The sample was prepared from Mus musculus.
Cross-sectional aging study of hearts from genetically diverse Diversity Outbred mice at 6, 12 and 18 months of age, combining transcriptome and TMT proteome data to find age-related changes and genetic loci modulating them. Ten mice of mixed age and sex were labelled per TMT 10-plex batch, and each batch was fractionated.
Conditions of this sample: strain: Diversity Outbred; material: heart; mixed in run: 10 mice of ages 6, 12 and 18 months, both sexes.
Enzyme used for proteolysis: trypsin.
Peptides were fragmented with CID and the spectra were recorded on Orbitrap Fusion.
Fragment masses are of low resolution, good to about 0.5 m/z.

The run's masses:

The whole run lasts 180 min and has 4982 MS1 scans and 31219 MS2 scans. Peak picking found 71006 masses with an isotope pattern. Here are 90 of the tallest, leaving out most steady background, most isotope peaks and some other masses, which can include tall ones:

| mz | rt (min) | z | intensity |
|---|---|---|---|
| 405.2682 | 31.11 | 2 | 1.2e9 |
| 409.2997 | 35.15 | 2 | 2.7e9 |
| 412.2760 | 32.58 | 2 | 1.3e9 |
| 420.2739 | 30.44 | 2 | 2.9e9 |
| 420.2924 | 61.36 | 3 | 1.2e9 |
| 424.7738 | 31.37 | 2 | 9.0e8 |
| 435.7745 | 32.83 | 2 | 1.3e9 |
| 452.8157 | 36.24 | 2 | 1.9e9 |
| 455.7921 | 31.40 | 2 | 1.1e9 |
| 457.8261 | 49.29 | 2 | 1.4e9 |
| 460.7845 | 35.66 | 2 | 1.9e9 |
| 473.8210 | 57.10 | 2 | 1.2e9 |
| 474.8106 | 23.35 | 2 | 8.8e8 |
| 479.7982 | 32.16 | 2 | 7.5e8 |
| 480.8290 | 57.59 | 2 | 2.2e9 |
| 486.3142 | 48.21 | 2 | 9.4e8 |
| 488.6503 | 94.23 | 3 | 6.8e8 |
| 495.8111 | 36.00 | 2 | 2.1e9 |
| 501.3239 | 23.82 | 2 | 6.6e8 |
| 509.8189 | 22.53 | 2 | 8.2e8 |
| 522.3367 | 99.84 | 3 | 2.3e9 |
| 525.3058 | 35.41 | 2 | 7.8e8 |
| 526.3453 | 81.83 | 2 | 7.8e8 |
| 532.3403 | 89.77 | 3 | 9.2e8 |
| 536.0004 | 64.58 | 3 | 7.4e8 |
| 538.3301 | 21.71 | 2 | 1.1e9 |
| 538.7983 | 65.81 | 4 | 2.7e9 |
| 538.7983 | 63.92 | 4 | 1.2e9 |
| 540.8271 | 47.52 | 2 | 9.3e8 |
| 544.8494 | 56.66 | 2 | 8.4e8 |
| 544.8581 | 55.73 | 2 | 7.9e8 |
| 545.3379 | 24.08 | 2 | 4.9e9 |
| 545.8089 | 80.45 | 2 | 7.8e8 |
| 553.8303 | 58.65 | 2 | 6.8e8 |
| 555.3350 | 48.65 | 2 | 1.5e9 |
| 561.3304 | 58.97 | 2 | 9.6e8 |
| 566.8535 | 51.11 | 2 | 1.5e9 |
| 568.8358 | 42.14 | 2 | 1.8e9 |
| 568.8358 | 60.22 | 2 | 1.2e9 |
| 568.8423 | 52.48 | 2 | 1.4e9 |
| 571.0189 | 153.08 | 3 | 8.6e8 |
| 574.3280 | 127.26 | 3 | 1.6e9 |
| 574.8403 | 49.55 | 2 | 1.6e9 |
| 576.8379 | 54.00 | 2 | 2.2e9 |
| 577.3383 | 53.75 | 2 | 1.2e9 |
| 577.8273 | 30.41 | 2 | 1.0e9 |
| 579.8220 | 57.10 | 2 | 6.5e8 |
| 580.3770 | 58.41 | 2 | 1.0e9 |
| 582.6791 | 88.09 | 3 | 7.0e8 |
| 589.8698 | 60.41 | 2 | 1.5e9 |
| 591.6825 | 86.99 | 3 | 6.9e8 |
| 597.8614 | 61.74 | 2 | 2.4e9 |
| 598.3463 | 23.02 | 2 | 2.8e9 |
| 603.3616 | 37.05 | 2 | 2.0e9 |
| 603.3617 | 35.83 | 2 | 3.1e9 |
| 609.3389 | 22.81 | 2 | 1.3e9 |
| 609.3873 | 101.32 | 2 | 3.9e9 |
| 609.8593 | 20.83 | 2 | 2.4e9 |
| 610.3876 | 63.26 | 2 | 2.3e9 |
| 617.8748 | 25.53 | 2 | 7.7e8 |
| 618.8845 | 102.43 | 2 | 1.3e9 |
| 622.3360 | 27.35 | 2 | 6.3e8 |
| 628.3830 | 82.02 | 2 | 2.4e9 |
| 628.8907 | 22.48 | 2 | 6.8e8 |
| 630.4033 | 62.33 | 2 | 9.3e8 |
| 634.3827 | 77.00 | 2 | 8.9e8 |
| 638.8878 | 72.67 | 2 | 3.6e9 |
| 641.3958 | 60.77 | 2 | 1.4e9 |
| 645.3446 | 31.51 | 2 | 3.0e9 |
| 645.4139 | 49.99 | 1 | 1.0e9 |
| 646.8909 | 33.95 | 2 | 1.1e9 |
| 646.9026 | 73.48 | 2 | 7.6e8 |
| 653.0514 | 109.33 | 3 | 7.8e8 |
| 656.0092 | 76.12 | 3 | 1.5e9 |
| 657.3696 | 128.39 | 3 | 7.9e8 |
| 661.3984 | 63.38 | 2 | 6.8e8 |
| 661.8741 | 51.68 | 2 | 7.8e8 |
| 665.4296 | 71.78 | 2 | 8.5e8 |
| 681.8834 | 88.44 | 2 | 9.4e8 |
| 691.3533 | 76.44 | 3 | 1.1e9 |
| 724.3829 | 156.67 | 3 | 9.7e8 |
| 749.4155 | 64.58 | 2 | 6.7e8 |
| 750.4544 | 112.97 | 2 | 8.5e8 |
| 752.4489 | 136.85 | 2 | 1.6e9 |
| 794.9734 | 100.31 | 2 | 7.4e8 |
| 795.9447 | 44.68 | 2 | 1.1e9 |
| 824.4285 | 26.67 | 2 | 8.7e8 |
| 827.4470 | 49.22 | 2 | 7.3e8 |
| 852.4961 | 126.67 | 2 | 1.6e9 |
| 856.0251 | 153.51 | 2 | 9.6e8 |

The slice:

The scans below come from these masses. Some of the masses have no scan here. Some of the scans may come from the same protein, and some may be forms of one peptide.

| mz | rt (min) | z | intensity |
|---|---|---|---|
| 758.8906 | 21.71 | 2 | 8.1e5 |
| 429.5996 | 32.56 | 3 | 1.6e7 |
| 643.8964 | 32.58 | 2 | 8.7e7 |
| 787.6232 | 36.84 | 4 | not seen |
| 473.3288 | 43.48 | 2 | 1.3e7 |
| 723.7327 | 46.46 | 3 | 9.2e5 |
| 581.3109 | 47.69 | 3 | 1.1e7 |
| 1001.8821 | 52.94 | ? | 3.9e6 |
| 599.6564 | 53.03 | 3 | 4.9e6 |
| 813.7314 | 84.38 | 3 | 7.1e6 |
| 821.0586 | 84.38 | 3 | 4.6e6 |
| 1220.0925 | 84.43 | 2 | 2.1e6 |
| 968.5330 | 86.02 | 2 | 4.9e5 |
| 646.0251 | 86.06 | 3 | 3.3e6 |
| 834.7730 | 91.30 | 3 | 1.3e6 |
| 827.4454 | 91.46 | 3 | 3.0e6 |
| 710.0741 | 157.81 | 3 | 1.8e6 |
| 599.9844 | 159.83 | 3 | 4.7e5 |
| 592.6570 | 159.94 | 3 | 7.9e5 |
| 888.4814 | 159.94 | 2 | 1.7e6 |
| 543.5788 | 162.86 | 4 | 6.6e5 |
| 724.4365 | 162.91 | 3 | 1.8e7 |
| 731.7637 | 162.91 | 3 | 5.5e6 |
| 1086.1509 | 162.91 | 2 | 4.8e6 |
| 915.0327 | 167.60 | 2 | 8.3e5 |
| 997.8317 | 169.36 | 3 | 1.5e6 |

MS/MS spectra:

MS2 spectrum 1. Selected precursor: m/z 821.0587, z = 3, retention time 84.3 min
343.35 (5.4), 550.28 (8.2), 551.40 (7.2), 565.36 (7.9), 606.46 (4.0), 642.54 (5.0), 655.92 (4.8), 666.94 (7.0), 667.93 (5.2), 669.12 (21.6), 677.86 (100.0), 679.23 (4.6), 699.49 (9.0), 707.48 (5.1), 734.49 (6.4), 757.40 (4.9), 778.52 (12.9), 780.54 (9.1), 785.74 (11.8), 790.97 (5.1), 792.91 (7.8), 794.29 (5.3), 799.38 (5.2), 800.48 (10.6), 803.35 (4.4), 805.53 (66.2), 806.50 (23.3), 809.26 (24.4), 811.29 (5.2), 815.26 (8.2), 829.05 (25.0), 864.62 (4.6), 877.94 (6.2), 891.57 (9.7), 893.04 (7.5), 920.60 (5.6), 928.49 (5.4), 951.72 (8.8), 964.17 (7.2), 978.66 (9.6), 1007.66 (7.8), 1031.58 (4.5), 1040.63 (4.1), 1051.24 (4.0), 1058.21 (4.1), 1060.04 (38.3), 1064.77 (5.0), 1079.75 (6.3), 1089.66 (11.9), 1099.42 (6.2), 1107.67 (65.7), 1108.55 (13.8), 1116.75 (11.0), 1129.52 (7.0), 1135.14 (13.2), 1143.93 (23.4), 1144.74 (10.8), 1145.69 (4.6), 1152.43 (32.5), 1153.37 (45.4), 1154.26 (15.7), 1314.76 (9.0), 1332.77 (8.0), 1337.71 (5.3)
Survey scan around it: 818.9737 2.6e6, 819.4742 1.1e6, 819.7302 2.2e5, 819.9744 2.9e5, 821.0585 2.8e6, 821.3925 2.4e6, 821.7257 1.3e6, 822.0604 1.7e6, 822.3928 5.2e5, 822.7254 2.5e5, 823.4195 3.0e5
Assigned peaks: 606.46 [y6], 734.49 [y8 +GA], 805.53 [y9 +A], 920.60 [y10 +D], 1064.77 [y12 +GS], 1332.77 [y15 +PGN], 666.94 [y15++], 785.74 [y17++ +SE[Cation:Na]], 877.94 [y19++ +AL], 951.72 [y20++ +F], 1031.58 [y21++ +C[Carbamidomethyl]], 1060.04 [y22++ +G], 343.35 [b1 +[TMT6plex]-I], 707.48 [b4 +GC[Carbamidomethyl]F], 778.52 [b5 +A], 891.57 [b6 +L], 978.66 [b7 +S], 1129.52 [b8 +E[Cation:Na]], 699.49 [b11++ +PGN], 829.05 [b14++ +GSD], 864.62 [b15++ +A], 893.04 [b16++ +G], 928.49 [b17++ +A], 964.17 [b18++ +A], 1058.21 [b20++ +ST], 1143.93 [b22++ +TA], 1314.76 [y15-H2O], 1135.14 [b22-H2O++], 815.26 [prec-H2O+++], 806.50 [y9 iso1]
Interpretation: [TMT6plex]-IGC[Carbamidomethyl]FALSEPGNGSDAGAASTTAR plus a sodium ion in place of a proton (+21.982 Da), site not determined
Estimated confidence: 90%
From: Short-chain specific acyl-CoA dehydrogenase, mitochondrial (Acads, Q07417)

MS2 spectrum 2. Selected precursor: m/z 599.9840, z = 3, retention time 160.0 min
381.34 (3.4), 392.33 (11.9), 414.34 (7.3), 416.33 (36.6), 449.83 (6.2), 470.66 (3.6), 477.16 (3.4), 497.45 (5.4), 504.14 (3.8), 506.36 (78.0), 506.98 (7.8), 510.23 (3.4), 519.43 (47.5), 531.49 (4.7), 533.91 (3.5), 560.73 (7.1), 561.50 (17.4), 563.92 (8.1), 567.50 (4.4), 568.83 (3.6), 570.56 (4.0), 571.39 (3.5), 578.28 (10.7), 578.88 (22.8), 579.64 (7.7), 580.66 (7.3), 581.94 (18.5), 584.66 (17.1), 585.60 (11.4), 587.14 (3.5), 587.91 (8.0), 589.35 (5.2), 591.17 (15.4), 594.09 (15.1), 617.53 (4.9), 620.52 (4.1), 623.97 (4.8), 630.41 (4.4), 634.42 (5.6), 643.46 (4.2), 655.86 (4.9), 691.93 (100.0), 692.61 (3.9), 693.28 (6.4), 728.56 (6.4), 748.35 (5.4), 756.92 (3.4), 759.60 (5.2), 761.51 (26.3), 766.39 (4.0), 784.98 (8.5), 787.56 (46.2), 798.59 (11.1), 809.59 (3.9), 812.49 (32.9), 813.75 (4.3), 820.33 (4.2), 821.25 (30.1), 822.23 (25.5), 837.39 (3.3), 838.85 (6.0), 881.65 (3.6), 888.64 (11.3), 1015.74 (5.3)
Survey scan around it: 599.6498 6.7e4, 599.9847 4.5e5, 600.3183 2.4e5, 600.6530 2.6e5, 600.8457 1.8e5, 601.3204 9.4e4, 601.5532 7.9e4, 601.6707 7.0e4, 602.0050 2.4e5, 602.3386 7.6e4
Assigned peaks: -
Interpretation: unassigned

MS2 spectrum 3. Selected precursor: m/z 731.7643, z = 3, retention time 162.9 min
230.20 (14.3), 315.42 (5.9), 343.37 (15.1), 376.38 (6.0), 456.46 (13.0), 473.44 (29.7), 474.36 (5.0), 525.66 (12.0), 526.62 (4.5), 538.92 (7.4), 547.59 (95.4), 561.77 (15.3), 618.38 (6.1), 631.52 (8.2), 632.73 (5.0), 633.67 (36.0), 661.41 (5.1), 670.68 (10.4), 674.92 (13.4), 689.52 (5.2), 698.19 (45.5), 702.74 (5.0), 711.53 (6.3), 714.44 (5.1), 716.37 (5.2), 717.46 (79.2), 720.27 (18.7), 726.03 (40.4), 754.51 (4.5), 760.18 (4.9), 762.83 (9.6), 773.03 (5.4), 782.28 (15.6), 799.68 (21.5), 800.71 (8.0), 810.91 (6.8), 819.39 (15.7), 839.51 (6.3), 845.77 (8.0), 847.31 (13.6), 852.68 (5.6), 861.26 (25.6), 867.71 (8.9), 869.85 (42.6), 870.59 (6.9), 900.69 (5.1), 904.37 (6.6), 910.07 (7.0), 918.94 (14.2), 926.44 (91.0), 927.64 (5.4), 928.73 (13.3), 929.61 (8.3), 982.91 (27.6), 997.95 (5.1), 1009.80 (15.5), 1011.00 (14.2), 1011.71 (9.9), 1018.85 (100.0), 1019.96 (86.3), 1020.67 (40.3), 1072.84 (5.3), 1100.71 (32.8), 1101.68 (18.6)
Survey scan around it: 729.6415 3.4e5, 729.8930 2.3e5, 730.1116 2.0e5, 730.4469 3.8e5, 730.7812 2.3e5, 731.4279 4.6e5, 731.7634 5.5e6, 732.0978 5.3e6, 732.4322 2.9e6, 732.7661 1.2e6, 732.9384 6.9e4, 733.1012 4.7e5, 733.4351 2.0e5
Assigned peaks: -
Interpretation: unidentified

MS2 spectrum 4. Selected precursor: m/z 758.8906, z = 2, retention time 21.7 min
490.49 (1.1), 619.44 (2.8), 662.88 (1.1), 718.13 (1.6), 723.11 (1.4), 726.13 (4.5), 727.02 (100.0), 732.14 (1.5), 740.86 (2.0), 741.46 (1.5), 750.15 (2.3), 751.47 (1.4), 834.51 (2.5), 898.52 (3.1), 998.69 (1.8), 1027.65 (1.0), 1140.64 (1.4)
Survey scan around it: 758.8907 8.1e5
Assigned peaks: 490.49 [y3 +GGK[TMT6plex]], 619.44 [y4 +E], 898.52 [b6], 1027.65 [b7 +E], 750.15 [prec-H2O++]
Interpretation: [TMT6plex]-M[Oxidation]AAYTDEGGK[TMT6plex]
Estimated confidence: 90%
From: Interleukin-6 receptor subunit beta (Il6st, Q00560)

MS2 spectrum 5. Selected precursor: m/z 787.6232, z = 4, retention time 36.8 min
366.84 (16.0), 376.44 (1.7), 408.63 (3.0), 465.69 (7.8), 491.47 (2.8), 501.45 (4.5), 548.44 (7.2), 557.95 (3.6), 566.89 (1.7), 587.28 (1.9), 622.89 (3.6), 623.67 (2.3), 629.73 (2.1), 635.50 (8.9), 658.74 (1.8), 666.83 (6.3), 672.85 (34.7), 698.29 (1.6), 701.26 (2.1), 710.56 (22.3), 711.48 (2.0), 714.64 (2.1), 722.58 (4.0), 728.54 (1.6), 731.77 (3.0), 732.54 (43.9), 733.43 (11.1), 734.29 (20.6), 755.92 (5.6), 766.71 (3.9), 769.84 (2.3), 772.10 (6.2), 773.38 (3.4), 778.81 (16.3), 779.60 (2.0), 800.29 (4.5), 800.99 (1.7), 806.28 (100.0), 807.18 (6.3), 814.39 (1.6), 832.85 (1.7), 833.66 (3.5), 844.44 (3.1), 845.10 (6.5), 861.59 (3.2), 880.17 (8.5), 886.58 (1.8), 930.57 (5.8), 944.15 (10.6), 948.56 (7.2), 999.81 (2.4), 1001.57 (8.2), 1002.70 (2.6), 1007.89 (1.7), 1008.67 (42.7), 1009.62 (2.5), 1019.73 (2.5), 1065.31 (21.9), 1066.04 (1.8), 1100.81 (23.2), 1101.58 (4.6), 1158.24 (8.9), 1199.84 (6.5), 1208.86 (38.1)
Assigned peaks: 491.47 [y2 +DK[TMT6plex]], 548.44 [y3 +G], 635.50 [y4 +S], 732.54 [y5 +P], 366.84 [y5++], 833.66 [y6 +T], 948.56 [y7 +D], 1019.73 [y8 +A], 1001.57 [b7], 622.89 [b9++ +DQ], 880.17 [b14++], 944.15 [b15++ +Q], 1008.67 [b16++ +E], 1100.81 [b18++ +IA], 1158.24 [b19++ +D], 1208.86 [b20++ +T], 1065.31 [b17++ or y18-H2O++], 733.43 [y5 iso1], 1002.70 [b7 iso1]
Interpretation: [TMT6plex]-EEGGENRDQAQEDAQEIADTPSGDK[TMT6plex]
Estimated confidence: 99%
From: a variant or close relative of Annexin A6 (Anxa6, P14824)

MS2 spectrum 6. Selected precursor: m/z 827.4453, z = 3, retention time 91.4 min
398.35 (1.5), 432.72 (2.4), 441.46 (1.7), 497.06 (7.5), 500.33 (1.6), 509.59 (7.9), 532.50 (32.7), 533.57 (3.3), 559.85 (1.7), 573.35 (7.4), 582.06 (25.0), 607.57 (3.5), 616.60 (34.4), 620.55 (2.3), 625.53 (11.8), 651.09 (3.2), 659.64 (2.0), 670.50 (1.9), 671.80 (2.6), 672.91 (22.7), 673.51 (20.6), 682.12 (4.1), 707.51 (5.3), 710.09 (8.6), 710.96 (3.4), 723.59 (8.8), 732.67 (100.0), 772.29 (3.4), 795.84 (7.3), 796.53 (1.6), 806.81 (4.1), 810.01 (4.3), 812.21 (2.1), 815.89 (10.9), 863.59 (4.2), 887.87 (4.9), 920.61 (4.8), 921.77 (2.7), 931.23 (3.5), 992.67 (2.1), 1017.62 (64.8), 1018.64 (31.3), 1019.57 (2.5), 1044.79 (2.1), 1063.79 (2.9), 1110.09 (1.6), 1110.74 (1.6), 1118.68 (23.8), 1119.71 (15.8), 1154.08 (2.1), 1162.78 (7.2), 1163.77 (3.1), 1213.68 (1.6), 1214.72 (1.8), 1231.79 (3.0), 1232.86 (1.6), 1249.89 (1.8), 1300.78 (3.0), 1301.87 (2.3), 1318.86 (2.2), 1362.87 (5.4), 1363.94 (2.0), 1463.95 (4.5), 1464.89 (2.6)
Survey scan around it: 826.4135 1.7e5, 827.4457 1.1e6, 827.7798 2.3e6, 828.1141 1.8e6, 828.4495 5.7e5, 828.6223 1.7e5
Assigned peaks: 620.55 [y6], 707.51 [y7 +S], 863.59 [y9 +GV], 920.61 [y10 +G], 1017.62 [y11 +P], 509.59 [y11++], 1118.68 [y12 +T], 616.60 [y13++ +L], 1318.86 [y14 +S], 573.35 [b3 +[TMT6plex]-VDE], 670.50 [b4 +P], 992.67 [b7 +PPQ], 1063.79 [b8 +A], 532.50 [b8++], 1162.78 [b9 +V], 582.06 [b9++], 625.53 [b10++ +S], 1362.87 [b11 +L], 682.12 [b11++], 1463.95 [b12 +T], 732.67 [b12++], 931.23 [b17++], 1300.78 [y14-H2O], 672.91 [b11-H2O++], 723.59 [b12-H2O++], 1044.79 [b20-H2O++], 921.77 [y10 iso1], 1018.64 [y11 iso1], 1119.71 [y12 iso1], 1163.77 [b9 iso1], 1301.87 [y14-H2O iso1], 1363.94 [b11 iso1], 1464.89 [b12 iso1]
Interpretation: [TMT6plex]-VDEPPPQAVSLTPGGVSSSALSR
Estimated confidence: 99%
From: Endothelial cell-selective adhesion molecule (Esam, Q925F2)

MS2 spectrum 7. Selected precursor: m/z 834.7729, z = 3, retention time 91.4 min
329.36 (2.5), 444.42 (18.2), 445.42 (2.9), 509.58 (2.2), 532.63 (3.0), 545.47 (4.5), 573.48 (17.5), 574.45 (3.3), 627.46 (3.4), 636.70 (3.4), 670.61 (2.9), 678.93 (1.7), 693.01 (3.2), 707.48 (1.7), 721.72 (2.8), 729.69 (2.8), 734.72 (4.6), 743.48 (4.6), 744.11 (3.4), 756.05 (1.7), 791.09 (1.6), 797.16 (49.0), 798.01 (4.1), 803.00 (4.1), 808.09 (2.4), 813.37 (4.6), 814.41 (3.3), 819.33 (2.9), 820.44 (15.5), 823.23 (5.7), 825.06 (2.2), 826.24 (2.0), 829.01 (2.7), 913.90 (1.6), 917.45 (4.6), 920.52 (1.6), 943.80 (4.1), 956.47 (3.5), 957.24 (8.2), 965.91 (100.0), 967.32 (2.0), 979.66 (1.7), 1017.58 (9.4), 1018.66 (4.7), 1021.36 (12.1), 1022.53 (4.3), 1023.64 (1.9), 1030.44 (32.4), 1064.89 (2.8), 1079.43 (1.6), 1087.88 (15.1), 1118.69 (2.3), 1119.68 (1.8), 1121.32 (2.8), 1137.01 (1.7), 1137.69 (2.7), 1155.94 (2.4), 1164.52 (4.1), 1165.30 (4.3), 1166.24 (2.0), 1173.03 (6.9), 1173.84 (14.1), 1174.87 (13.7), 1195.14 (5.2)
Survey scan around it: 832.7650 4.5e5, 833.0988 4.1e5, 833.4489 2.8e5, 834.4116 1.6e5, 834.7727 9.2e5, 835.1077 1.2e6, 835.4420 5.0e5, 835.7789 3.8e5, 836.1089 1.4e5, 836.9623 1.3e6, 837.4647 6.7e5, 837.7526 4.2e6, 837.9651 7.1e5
Assigned peaks: -
Interpretation: unassigned

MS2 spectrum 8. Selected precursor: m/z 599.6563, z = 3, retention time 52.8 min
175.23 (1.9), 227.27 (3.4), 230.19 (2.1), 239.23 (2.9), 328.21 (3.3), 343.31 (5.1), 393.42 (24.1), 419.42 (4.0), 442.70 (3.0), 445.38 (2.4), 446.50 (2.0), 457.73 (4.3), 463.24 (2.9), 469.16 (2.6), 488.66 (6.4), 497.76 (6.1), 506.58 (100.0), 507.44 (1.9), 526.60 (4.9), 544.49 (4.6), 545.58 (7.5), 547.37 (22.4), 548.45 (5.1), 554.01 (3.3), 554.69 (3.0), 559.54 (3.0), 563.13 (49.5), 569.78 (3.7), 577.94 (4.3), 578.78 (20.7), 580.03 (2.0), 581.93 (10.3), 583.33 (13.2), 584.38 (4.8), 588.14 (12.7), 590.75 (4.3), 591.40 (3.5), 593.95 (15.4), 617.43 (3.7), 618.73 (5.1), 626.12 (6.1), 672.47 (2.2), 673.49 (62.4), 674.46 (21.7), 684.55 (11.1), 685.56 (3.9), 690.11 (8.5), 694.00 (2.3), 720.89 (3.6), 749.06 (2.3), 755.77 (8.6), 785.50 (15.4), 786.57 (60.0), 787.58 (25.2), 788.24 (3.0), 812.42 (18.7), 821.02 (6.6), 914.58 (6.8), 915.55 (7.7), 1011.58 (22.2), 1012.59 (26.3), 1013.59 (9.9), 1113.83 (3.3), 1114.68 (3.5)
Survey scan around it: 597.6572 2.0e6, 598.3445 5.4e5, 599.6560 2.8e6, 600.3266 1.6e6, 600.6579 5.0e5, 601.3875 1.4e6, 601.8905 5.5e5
Assigned peaks: 175.23 [y1 +R], 419.42 [y3 +ML], 547.37 [y4 +Q], 684.55 [y5 +H], 785.50 [y6 +T], 393.42 [y6++], 914.58 [y7 +E], 457.73 [y7++], 1011.58 [y8 +P], 506.58 [y8++], 563.13 [y9++ +L], 445.38 [b2 +[TMT6plex]-QS], 544.49 [b3 +V], 673.49 [b4 +E], 786.57 [b5 +L], 1012.59 [b7 +PE], 1113.83 [b8 +T], 626.12 [b9++ +H], 690.11 [b10++ +Q], 755.77 [b11++ +M], 812.42 [b12++ +L], 593.95 [prec-H2O+++], 674.46 [b4 iso1], 685.56 [y5 iso1], 787.58 [b5 iso1], 1013.59 [b7 iso1]
Interpretation: [TMT6plex]-QSVELPETHQMLR
Estimated confidence: 99%
From: Short-chain specific acyl-CoA dehydrogenase, mitochondrial (Acads, Q07417)

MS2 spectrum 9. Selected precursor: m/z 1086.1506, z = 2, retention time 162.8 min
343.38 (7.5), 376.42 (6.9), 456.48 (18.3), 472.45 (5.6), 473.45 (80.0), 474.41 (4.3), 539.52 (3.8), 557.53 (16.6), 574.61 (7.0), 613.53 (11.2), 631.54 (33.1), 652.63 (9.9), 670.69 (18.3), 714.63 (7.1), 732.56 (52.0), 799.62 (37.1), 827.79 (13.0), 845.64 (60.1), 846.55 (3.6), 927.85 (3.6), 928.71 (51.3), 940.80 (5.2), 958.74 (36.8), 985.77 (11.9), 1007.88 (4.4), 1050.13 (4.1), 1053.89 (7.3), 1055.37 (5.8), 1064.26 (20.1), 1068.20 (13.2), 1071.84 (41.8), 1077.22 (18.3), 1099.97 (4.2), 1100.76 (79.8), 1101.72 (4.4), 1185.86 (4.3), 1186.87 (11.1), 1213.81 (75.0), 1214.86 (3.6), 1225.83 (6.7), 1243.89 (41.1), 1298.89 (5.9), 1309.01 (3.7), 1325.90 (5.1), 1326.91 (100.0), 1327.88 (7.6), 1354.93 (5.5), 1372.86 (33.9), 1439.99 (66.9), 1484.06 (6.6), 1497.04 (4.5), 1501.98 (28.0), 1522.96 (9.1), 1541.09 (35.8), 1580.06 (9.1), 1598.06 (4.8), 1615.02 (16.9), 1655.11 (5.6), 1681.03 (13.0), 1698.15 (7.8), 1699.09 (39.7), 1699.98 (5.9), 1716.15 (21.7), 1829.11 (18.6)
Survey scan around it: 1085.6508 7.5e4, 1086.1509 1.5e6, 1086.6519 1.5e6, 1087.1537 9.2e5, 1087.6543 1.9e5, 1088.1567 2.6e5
Assigned peaks: 376.42 [y1 +K[TMT6plex]], 473.45 [y2 +P], 574.61 [y3 +T], 631.54 [y4 +G], 732.56 [y5 +T], 845.64 [y6 +L], 958.74 [y7 +I], 1071.84 [y8 +L], 1186.87 [y9 +D], 1243.89 [y10 +G], 1372.86 [y11 +E], 1501.98 [y12 +E], 1615.02 [y13 +L], 1716.15 [y14 +T], 1829.11 [y15 +I], 343.38 [b1 +[TMT6plex]-I], 456.48 [b2 +I], 557.53 [b3 +T], 670.69 [b4 +L], 799.62 [b5 +E], 928.71 [b6 +E], 985.77 [b7 +G], 1100.76 [b8 +D], 1213.81 [b9 +L], 1326.91 [b10 +I], 1439.99 [b11 +L], 1541.09 [b12 +T], 1699.09 [b14 +GT], 714.63 [y5-H2O], 827.79 [y6-H2O], 940.80 [y7-H2O], 1053.89 [y8-H2O], 1225.83 [y10-H2O], 1354.93 [y11-H2O], 1484.06 [y12-H2O], 1698.15 [y14-H2O], 539.52 [b3-H2O], 652.63 [b4-H2O], 1309.01 [b10-H2O], 1522.96 [b12-H2O], 1580.06 [b13-H2O], 1681.03 [b14-H2O], 1185.86 [a9], 1298.89 [a10], 613.53 [y4-H2O or y10-H2O++], 1077.22 [prec-H2O++], 474.41 [y2 iso1], 846.55 [y6 iso1], 1101.72 [b8 iso1], 1214.86 [b9 iso1], 1327.88 [b10 iso1], 1699.98 [b14 iso1]
Interpretation: [TMT6plex]-IITLEEGDLILTGTPK[TMT6plex]
Estimated confidence: 99%
From: Oxaloacetate tautomerase FAHD1, mitochondrial (Fahd1, Q8R0F8)

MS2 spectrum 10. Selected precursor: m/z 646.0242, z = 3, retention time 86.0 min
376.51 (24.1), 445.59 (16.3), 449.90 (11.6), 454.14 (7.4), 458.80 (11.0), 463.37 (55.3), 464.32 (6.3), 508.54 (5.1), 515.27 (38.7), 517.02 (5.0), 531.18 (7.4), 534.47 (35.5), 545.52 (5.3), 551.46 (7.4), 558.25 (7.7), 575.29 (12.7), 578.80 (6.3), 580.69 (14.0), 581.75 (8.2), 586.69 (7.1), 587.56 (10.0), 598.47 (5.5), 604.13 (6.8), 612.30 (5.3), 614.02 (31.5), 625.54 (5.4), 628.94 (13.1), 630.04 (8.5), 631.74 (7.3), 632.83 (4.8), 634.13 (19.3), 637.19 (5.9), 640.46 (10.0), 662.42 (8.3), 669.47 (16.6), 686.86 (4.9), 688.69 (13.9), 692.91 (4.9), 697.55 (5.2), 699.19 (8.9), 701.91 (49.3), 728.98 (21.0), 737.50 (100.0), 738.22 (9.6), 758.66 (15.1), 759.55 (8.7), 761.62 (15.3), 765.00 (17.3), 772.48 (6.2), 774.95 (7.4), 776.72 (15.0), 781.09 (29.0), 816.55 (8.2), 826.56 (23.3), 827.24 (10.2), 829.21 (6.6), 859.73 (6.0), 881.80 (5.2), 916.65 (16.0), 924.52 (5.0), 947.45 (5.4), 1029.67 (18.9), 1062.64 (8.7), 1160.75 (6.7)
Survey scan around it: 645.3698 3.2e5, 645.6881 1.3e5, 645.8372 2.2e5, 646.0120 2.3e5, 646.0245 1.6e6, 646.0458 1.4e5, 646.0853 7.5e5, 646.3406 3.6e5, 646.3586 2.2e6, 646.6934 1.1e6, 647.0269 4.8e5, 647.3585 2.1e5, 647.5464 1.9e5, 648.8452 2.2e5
Assigned peaks: 376.51 [y1 +K[TMT6plex]], 463.37 [y2 +S], 534.47 [y3 +A], 662.42 [y4 +Q], 776.72 [y5 +N], 558.25 [b4], 859.73 [b7 +TVT], 916.65 [b8 +G], 458.80 [b8++], 1029.67 [b9 +L], 515.27 [b9++], 1160.75 [b10 +M], 701.91 [b12++ +NQ], 737.50 [b13++ +A], 781.09 [b14++ +S], 449.90 [b8-H2O++], 628.94 [b11-H2O++], 758.66 [b6 or y5-H2O], 640.46 [prec-H2O+++], 464.32 [y2 iso1]
Interpretation: [TMT6plex]-GDGVTVTGLMNQASK[TMT6plex]
Estimated confidence: 99%
From: Protein FAM185A (Fam185a, Q7TPD2)

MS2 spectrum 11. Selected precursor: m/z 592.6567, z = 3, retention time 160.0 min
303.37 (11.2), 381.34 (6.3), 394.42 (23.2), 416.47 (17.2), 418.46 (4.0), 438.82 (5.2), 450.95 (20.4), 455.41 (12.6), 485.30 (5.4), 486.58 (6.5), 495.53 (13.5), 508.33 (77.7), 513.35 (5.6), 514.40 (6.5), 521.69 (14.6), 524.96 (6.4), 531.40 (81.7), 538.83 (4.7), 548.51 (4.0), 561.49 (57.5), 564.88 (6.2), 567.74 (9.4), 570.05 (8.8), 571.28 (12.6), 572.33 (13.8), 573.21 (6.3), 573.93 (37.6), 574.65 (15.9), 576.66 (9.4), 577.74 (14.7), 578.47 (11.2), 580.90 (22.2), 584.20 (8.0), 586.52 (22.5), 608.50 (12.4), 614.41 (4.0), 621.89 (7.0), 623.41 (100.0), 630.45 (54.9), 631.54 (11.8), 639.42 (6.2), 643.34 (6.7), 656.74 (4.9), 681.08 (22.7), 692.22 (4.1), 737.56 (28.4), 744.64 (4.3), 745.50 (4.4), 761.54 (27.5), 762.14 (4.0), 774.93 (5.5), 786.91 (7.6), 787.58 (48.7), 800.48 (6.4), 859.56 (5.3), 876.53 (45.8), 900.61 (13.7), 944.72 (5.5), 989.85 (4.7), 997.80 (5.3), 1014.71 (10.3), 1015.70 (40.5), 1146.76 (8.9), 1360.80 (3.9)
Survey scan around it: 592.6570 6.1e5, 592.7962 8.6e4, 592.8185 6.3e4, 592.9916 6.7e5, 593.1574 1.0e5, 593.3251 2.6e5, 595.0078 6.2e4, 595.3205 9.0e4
Assigned peaks: 303.37 [y2 +QR], 416.47 [y3 +L], 531.40 [y4 +D], 630.45 [y5 +V], 761.54 [y6 +M], 381.34 [y6++], 876.53 [y7 +D], 438.82 [y7++], 495.53 [y8++ +L], 608.50 [y10++ +PE], 561.49 [b3 +[TMT6plex]-LAF], 787.58 [b5 +PE], 394.42 [b5++], 900.61 [b6 +L], 450.95 [b6++], 1015.70 [b7 +D], 508.33 [b7++], 1146.76 [b8 +M], 573.93 [b8++], 623.41 [b9++ +V], 1360.80 [b10 +D], 681.08 [b10++], 737.56 [b11++ +L], 513.35 [y4-H2O], 514.40 [y4-NH3], 859.56 [y7-NH3], 564.88 [b8-H2O++], 614.41 [b9-H2O++], 631.54 [y5 iso1]
Interpretation: [TMT6plex]-LAFPELDMVDLQR
Estimated confidence: 99%
From: Haloacid dehalogenase-like hydrolase domain-containing 5 (Hdhd5, Q91WM2)

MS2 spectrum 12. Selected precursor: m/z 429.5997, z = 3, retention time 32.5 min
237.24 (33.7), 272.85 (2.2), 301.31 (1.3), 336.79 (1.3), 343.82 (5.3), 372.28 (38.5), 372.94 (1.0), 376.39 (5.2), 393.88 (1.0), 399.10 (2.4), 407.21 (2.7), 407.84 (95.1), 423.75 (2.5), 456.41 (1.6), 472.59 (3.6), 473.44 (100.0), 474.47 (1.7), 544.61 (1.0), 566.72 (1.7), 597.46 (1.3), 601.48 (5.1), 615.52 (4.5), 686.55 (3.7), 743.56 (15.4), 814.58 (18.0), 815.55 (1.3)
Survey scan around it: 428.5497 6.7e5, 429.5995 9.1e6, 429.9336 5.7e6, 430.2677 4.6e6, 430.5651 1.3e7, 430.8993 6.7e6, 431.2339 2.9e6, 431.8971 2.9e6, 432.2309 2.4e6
Assigned peaks: 376.39 [y1 +K[TMT6plex]], 473.44 [y2 +P], 237.24 [y2++], 272.85 [y3++ +A], 601.48 [y4 +G], 472.59 [y8++], 615.52 [b4], 686.55 [b5 +A], 343.82 [b5++], 743.56 [b6 +G], 372.28 [b6++], 814.58 [b7 +A], 407.84 [b7++], 423.75 [prec-H2O+++], 815.55 [b7 iso1]
Interpretation: [TMT6plex]-NASLAGAPK[TMT6plex]
Estimated confidence: 99%
From: [Pyruvate dehydrogenase (acetyl-transferring)] kinase isozyme 2, mitochondrial (Pdk2, Q9JK42)

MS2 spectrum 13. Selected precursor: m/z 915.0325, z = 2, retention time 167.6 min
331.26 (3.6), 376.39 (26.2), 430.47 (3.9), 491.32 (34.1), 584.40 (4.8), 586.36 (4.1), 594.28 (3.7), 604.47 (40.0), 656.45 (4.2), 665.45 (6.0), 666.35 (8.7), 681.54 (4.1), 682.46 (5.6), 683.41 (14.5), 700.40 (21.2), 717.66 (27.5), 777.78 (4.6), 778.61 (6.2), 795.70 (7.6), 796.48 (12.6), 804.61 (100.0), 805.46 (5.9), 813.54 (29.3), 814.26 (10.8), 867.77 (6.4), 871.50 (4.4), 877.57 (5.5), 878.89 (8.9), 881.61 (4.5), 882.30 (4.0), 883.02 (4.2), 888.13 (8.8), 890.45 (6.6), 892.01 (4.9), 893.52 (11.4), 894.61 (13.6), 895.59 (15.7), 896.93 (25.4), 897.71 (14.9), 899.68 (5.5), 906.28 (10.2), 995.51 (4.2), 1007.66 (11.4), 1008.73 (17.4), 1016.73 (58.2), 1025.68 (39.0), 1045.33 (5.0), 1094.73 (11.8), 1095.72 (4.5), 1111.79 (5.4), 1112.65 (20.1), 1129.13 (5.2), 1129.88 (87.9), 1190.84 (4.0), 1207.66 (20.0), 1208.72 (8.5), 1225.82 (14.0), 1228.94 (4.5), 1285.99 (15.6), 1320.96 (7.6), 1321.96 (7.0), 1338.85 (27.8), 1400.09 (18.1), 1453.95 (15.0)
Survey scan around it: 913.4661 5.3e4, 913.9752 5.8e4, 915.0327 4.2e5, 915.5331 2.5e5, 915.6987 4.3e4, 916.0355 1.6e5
Assigned peaks: 376.39 [y1 +K[TMT6plex]], 491.32 [y2 +D], 604.47 [y3 +L], 717.66 [y4 +L], 804.61 [y5 +S], 1016.73 [y7 +VL], 1129.88 [y8 +L], 1228.94 [y9 +V], 1285.99 [y10 +G], 1400.09 [y11 +N], 814.26 [y13++ +QV], 331.26 [b3 +SDQ], 700.40 [b7], 813.54 [b8 +L], 1025.68 [b10 +VL], 1112.65 [b11 +S], 1225.82 [b12 +L], 1338.85 [b13 +L], 1453.95 [b14 +D], 899.68 [y6-H2O], 1111.79 [y8-H2O], 584.40 [b6-NH3], 682.46 [b7-H2O], 683.41 [b7-NH3], 796.48 [b8-NH3], 894.61 [b9-H2O], 895.59 [b9-NH3], 1007.66 [b10-H2O], 1008.73 [b10-NH3], 1094.73 [b11-H2O], 1320.96 [b13-H2O], 906.28 [prec-H2O++], 805.46 [y5 iso1]
Interpretation: SDQVNGVLVLSLLDK[TMT6plex]
Estimated confidence: 99%
From: Caveolae-associated protein 1 (Cavin1, O54724)

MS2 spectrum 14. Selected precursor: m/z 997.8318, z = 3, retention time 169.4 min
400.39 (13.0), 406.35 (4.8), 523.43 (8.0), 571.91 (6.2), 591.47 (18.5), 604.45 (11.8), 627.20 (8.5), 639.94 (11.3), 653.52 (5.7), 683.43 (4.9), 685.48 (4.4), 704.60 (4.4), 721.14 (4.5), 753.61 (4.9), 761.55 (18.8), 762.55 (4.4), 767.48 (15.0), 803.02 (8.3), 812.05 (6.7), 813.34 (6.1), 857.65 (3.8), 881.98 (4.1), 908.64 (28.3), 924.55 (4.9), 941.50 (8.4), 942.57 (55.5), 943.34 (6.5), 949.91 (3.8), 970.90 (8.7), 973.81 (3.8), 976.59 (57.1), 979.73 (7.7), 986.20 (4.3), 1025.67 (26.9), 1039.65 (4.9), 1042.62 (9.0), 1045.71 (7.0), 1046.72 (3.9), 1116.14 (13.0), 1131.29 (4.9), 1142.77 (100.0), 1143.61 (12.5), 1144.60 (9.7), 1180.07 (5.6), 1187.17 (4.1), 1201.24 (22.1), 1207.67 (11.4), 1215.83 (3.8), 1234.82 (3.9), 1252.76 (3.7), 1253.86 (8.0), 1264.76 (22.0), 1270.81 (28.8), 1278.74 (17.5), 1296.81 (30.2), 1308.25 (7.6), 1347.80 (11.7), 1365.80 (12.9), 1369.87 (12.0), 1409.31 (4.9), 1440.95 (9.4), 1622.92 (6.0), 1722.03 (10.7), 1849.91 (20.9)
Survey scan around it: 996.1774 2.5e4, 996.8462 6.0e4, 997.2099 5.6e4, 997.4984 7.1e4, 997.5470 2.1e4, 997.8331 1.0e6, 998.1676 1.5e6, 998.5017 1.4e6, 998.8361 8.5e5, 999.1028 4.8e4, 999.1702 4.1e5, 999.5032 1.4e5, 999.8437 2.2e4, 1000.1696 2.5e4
Assigned peaks: 591.47 [y5], 704.60 [y6 +L], 761.55 [y7 +G], 908.64 [y8 +F], 1045.71 [y9 +H], 523.43 [y9++], 1142.77 [y10 +P], 571.91 [y10++], 1270.81 [y11 +Q], 1369.87 [y12 +V], 685.48 [y12++], 1440.95 [y13 +A], 721.14 [y13++], 857.65 [y15++ +SW], 976.59 [y18++ +PAA], 1025.67 [y19++ +P], 1234.82 [y22++ +EC[Carbamidomethyl]E], 1308.25 [y23++ +F], 653.52 [b3 +[TMT6plex]-FFE], 942.57 [b5 +C[Carbamidomethyl]E], 1039.65 [b6 +P], 1207.67 [b8 +PA], 604.45 [b8++], 1278.74 [b9 +A], 639.94 [b9++], 1365.80 [b10 +S], 1622.92 [b12 +WA], 812.05 [b12++], 1722.03 [b13 +V], 1849.91 [b14 +Q], 1042.62 [b16++ +PH], 1116.14 [b17++ +F], 1201.24 [b19++ +GL], 1409.31 [b23++], 1252.76 [y11-H2O], 1253.86 [y11-NH3], 924.55 [b5-H2O], 1347.80 [b10-H2O], 803.02 [b12-H2O++], 762.55 [y7 iso1], 1046.72 [y9 iso1], 1143.61 [y10 iso1]
Interpretation: [TMT6plex]-FFEC[Carbamidomethyl]EPPAASWAVQPHFGLPTAFR
Estimated confidence: 99%
From: Xaa-Arg dipeptidase (Pm20d2, A3KG59)

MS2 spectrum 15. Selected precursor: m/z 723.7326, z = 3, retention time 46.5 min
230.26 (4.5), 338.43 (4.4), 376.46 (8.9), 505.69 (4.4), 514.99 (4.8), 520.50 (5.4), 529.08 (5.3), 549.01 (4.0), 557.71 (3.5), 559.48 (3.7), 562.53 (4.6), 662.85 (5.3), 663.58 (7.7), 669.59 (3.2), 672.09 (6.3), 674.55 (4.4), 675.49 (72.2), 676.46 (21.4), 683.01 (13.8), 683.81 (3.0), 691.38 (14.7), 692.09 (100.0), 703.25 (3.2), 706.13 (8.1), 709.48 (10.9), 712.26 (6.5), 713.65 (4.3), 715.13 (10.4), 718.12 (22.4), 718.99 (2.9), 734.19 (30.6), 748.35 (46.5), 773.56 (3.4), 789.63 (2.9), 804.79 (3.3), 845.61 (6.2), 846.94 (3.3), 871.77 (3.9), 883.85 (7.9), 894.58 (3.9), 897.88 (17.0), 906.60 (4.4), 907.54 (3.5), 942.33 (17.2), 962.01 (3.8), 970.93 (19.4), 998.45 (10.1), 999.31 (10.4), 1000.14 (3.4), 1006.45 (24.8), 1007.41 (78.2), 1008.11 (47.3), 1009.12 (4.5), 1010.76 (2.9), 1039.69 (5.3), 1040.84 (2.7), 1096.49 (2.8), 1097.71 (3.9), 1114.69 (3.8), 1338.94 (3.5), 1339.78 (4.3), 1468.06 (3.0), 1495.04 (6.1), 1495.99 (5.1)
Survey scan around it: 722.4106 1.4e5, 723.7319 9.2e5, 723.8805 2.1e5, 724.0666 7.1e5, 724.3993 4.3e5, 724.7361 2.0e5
Assigned peaks: 376.46 [y1 +K[TMT6plex]], 562.53 [y3 +GE], 845.61 [y6 +GIP[Oxidation]], 1338.94 [y12], 942.33 [y17++], 662.85 [b12++], 691.38 [b13++ +G], 804.79 [b15++ +IP[Oxidation]], 897.88 [b17++ +GE], 675.49 [y4 or b5], 748.35 [y13++ or b14++], 718.12 [prec-H2O+++]
Interpretation: [TMT6plex]-GPSGFRGPAGPNGIP[Oxidation]GEK[TMT6plex]
Estimated confidence: 90%
From: Collagen alpha-1(III) chain (Col3a1, P08121)

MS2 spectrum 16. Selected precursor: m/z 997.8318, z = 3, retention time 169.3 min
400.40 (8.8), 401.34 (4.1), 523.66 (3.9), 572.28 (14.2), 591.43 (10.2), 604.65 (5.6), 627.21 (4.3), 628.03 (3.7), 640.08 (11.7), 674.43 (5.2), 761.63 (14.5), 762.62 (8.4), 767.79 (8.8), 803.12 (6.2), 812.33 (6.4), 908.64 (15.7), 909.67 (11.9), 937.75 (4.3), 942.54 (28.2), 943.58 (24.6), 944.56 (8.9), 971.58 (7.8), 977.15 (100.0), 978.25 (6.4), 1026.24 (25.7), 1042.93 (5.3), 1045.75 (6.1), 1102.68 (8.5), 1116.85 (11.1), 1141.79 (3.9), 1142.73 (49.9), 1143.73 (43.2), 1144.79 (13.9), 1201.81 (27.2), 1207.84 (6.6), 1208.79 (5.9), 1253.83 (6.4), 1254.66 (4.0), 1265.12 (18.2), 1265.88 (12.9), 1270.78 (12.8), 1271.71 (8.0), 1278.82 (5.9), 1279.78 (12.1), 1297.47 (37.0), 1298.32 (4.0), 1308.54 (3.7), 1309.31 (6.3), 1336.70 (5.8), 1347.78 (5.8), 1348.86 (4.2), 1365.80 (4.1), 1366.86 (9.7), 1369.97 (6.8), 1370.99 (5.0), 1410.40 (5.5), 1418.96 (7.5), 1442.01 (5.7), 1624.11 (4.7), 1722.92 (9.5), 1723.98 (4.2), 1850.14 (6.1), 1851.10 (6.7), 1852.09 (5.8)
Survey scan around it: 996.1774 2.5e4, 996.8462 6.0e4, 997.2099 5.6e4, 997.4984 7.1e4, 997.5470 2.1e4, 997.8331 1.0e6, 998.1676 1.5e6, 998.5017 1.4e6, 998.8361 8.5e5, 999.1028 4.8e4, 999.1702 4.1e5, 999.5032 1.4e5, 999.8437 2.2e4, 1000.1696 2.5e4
The same precursor as scan 14 and at about the same time. Shared peaks include that scan's b10, y5, y7, y8, y9, y10, y11 and y12.
Assigned peaks: 591.43 [y5], 761.63 [y7 +GL], 908.64 [y8 +F], 1045.75 [y9 +H], 1142.73 [y10 +P], 1270.78 [y11 +Q], 1369.97 [y12 +V], 977.15 [y18++], 942.54 [b5], 1278.82 [b9], 640.08 [b9++], 1365.80 [b10 +S], 1253.83 [y11-NH3], 1347.78 [b10-H2O], 803.12 [b12-H2O++], 572.28 [y15+++ or y10++], 762.62 [y7 iso1], 1143.73 [y10 iso1], 1254.66 [y11-NH3 iso1], 1271.71 [y11 iso1], 1348.86 [b10-H2O iso1], 1370.99 [y12 iso1]
Interpretation: [TMT6plex]-FFEC[Carbamidomethyl]EPPAASWAVQPHFGLPTAFR
Estimated confidence: 99%
From: Xaa-Arg dipeptidase (Pm20d2, A3KG59)

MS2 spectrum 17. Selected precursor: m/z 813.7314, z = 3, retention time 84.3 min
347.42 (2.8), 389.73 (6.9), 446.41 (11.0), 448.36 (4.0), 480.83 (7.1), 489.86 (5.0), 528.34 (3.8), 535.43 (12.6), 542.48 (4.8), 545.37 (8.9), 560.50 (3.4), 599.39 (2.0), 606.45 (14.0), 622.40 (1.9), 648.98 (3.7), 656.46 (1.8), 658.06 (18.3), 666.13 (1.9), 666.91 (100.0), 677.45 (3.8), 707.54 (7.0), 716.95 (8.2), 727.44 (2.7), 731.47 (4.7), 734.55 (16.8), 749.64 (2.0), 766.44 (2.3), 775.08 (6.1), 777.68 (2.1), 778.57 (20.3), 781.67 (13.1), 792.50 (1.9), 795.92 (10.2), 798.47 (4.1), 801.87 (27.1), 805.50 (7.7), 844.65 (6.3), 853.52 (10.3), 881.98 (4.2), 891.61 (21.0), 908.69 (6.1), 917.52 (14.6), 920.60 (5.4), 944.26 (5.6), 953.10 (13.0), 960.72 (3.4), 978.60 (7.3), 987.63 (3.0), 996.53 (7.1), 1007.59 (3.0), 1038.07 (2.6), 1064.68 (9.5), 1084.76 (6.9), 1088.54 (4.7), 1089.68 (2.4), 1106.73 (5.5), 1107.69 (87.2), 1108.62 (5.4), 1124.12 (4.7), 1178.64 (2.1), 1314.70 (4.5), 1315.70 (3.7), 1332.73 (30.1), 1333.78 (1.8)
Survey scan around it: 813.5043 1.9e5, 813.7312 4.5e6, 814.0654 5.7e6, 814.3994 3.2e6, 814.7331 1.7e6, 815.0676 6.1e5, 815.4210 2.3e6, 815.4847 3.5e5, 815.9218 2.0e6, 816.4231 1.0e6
Relative to scan 1, this peptide measures about 21.98 Da lighter. Shared peaks include that scan's b7, y6, y8, y9, y10, y12, y15 and y15++. Shifted by that mass, divided by the ion's charge: scan 1's b8 to 1107.69, b15++ to 853.52, b17++ to 917.52, b18++ to 953.10, y17++ to 775.08.
Assigned peaks: 347.42 [y3 +TAR], 448.36 [y4 +T], 535.43 [y5 +S], 606.45 [y6 +A], 677.45 [y7 +A], 734.55 [y8 +G], 805.50 [y9 +A], 920.60 [y10 +D], 1007.59 [y11 +S], 1064.68 [y12 +G], 1178.64 [y13 +N], 1332.73 [y15 +PG], 666.91 [y15++], 731.47 [y16++ +E], 775.08 [y17++ +S], 560.50 [b3 +[TMT6plex]-IGC[Carbamidomethyl]], 707.54 [b4 +F], 778.57 [b5 +A], 891.61 [b6 +L], 446.41 [b6++], 978.60 [b7 +S], 1107.69 [b8 +E], 716.95 [b12++], 853.52 [b15++ +SDA], 917.52 [b17++ +GA], 953.10 [b18++ +A], 1314.70 [y15-H2O], 658.06 [y15-H2O++], 542.48 [b3-H2O], 960.72 [b7-H2O], 844.65 [b15-H2O++], 908.69 [b17-H2O++], 987.63 [b19-H2O++], 1038.07 [b20-H2O++], 1124.12 [b22-H2O++], 1108.62 [b8 iso1], 1333.78 [y15 iso1]
Interpretation: [TMT6plex]-IGC[Carbamidomethyl]FALSEPGNGSDAGAASTTAR
Estimated confidence: 99%
From: Short-chain specific acyl-CoA dehydrogenase, mitochondrial (Acads, Q07417)

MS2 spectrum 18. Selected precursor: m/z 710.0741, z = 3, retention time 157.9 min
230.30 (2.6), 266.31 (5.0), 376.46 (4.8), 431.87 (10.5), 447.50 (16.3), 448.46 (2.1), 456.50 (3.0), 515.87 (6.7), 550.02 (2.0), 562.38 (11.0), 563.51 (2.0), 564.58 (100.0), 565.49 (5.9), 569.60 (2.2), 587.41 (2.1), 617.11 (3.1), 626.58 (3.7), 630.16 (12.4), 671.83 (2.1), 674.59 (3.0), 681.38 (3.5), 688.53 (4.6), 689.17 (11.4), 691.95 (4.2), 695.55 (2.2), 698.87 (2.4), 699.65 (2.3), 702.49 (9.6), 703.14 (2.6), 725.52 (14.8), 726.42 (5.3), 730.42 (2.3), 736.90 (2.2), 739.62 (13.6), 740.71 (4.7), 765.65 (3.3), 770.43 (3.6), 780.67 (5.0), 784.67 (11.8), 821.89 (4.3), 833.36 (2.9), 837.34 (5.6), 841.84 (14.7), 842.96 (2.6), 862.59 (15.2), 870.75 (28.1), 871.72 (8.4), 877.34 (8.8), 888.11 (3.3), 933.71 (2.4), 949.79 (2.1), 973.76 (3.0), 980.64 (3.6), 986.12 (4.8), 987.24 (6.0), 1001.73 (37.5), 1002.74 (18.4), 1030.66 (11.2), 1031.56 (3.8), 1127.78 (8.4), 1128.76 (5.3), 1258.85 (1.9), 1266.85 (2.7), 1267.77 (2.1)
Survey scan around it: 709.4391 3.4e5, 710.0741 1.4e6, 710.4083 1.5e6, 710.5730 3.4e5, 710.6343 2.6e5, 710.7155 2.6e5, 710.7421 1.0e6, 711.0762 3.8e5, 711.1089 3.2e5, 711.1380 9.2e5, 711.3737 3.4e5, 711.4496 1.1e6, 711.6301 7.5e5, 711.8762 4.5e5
Assigned peaks: 376.46 [y1 +K[TMT6plex]], 447.50 [y2 +A], 562.38 [y3 +D], 725.52 [y4 +Y], 862.59 [y5 +H], 431.87 [y5++], 933.71 [y6 +A], 1030.66 [y7 +P], 515.87 [y7++], 1127.78 [y8 +P], 564.58 [y8++], 1258.85 [y9 +M], 630.16 [y9++], 695.55 [y10++ +M], 780.67 [y12++ +GL], 456.50 [b2 +[TMT6plex]-LI], 569.60 [b3 +L], 626.58 [b4 +G], 739.62 [b5 +L], 870.75 [b6 +M], 1001.73 [b7 +M], 1266.85 [b10 +PPA], 702.49 [b11++ +H], 841.84 [b13++ +YD], 877.34 [b14++ +A], 448.46 [y2 iso1], 563.51 [y3 iso1], 726.42 [y4 iso1], 740.71 [b5 iso1], 871.72 [b6 iso1], 1002.74 [b7 iso1], 1031.56 [y7 iso1], 1128.76 [y8 iso1], 1267.77 [b10 iso1]
Interpretation: [TMT6plex]-LILGLMMPPAHYDAK[TMT6plex]
Estimated confidence: 99%
From: Annexin A6 (Anxa6, P14824)

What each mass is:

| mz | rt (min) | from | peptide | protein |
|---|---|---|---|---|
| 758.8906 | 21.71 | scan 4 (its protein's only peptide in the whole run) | [TMT6plex]-M[Oxidation]AAYTDEGGK[TMT6plex] | Il6st (rests on one peptide) |
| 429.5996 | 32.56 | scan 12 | [TMT6plex]-NASLAGAPK[TMT6plex] | Pdk2 |
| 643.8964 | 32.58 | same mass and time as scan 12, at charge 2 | [TMT6plex]-NASLAGAPK[TMT6plex] | Pdk2 |
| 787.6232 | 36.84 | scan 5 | [TMT6plex]-EEGGENRDQAQEDAQEIADTPSGDK[TMT6plex] | a variant or close relative of Anxa6 |
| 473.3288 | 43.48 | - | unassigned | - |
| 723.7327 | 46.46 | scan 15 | [TMT6plex]-GPSGFRGPAGPNGIP[Oxidation]GEK[TMT6plex] | Col3a1 |
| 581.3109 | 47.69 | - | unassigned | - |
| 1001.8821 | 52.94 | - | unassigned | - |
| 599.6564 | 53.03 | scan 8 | [TMT6plex]-QSVELPETHQMLR | Acads |
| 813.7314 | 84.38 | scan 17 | [TMT6plex]-IGC[Carbamidomethyl]FALSEPGNGSDAGAASTTAR | Acads |
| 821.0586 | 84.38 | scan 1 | [TMT6plex]-IGC[Carbamidomethyl]FALSEPGNGSDAGAASTTAR with a sodium ion in place of a proton (+21.982 Da) (unlocalised) | Acads |
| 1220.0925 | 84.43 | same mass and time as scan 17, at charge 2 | [TMT6plex]-IGC[Carbamidomethyl]FALSEPGNGSDAGAASTTAR | Acads |
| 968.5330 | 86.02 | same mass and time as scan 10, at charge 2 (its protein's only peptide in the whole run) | [TMT6plex]-GDGVTVTGLMNQASK[TMT6plex] | Fam185a (rests on one peptide) |
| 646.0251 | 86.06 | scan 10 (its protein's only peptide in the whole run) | [TMT6plex]-GDGVTVTGLMNQASK[TMT6plex] | Fam185a (rests on one peptide) |
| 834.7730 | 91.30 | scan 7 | unassigned | - |
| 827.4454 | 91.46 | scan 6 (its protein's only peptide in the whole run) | [TMT6plex]-VDEPPPQAVSLTPGGVSSSALSR | Esam (rests on one peptide) |
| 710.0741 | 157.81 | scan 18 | [TMT6plex]-LILGLMMPPAHYDAK[TMT6plex] | Anxa6 |
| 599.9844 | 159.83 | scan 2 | unassigned | - |
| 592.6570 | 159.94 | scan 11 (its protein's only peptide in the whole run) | [TMT6plex]-LAFPELDMVDLQR | Hdhd5 (rests on one peptide) |
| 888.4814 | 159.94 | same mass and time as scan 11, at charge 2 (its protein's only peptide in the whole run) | [TMT6plex]-LAFPELDMVDLQR | Hdhd5 (rests on one peptide) |
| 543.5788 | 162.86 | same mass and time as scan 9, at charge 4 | [TMT6plex]-IITLEEGDLILTGTPK[TMT6plex] | Fahd1 |
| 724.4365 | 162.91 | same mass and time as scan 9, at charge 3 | [TMT6plex]-IITLEEGDLILTGTPK[TMT6plex] | Fahd1 |
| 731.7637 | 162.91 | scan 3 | unassigned | - |
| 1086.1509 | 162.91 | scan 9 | [TMT6plex]-IITLEEGDLILTGTPK[TMT6plex] | Fahd1 |
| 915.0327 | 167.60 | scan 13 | SDQVNGVLVLSLLDK[TMT6plex] | Cavin1 |
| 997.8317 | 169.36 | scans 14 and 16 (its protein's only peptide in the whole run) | [TMT6plex]-FFEC[Carbamidomethyl]EPPAASWAVQPHFGLPTAFR | Pm20d2 (rests on one peptide) |

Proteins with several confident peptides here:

- Scans 1, 8 and 17: 2 peptides of Short-chain specific acyl-CoA dehydrogenase, mitochondrial (Acads, Q07417). These scans cover residues 30-42 and 149-171 of its 412 residues.
- Scans 5 and 18: 2 peptides of Annexin A6 (Anxa6, P14824) or of its close relatives.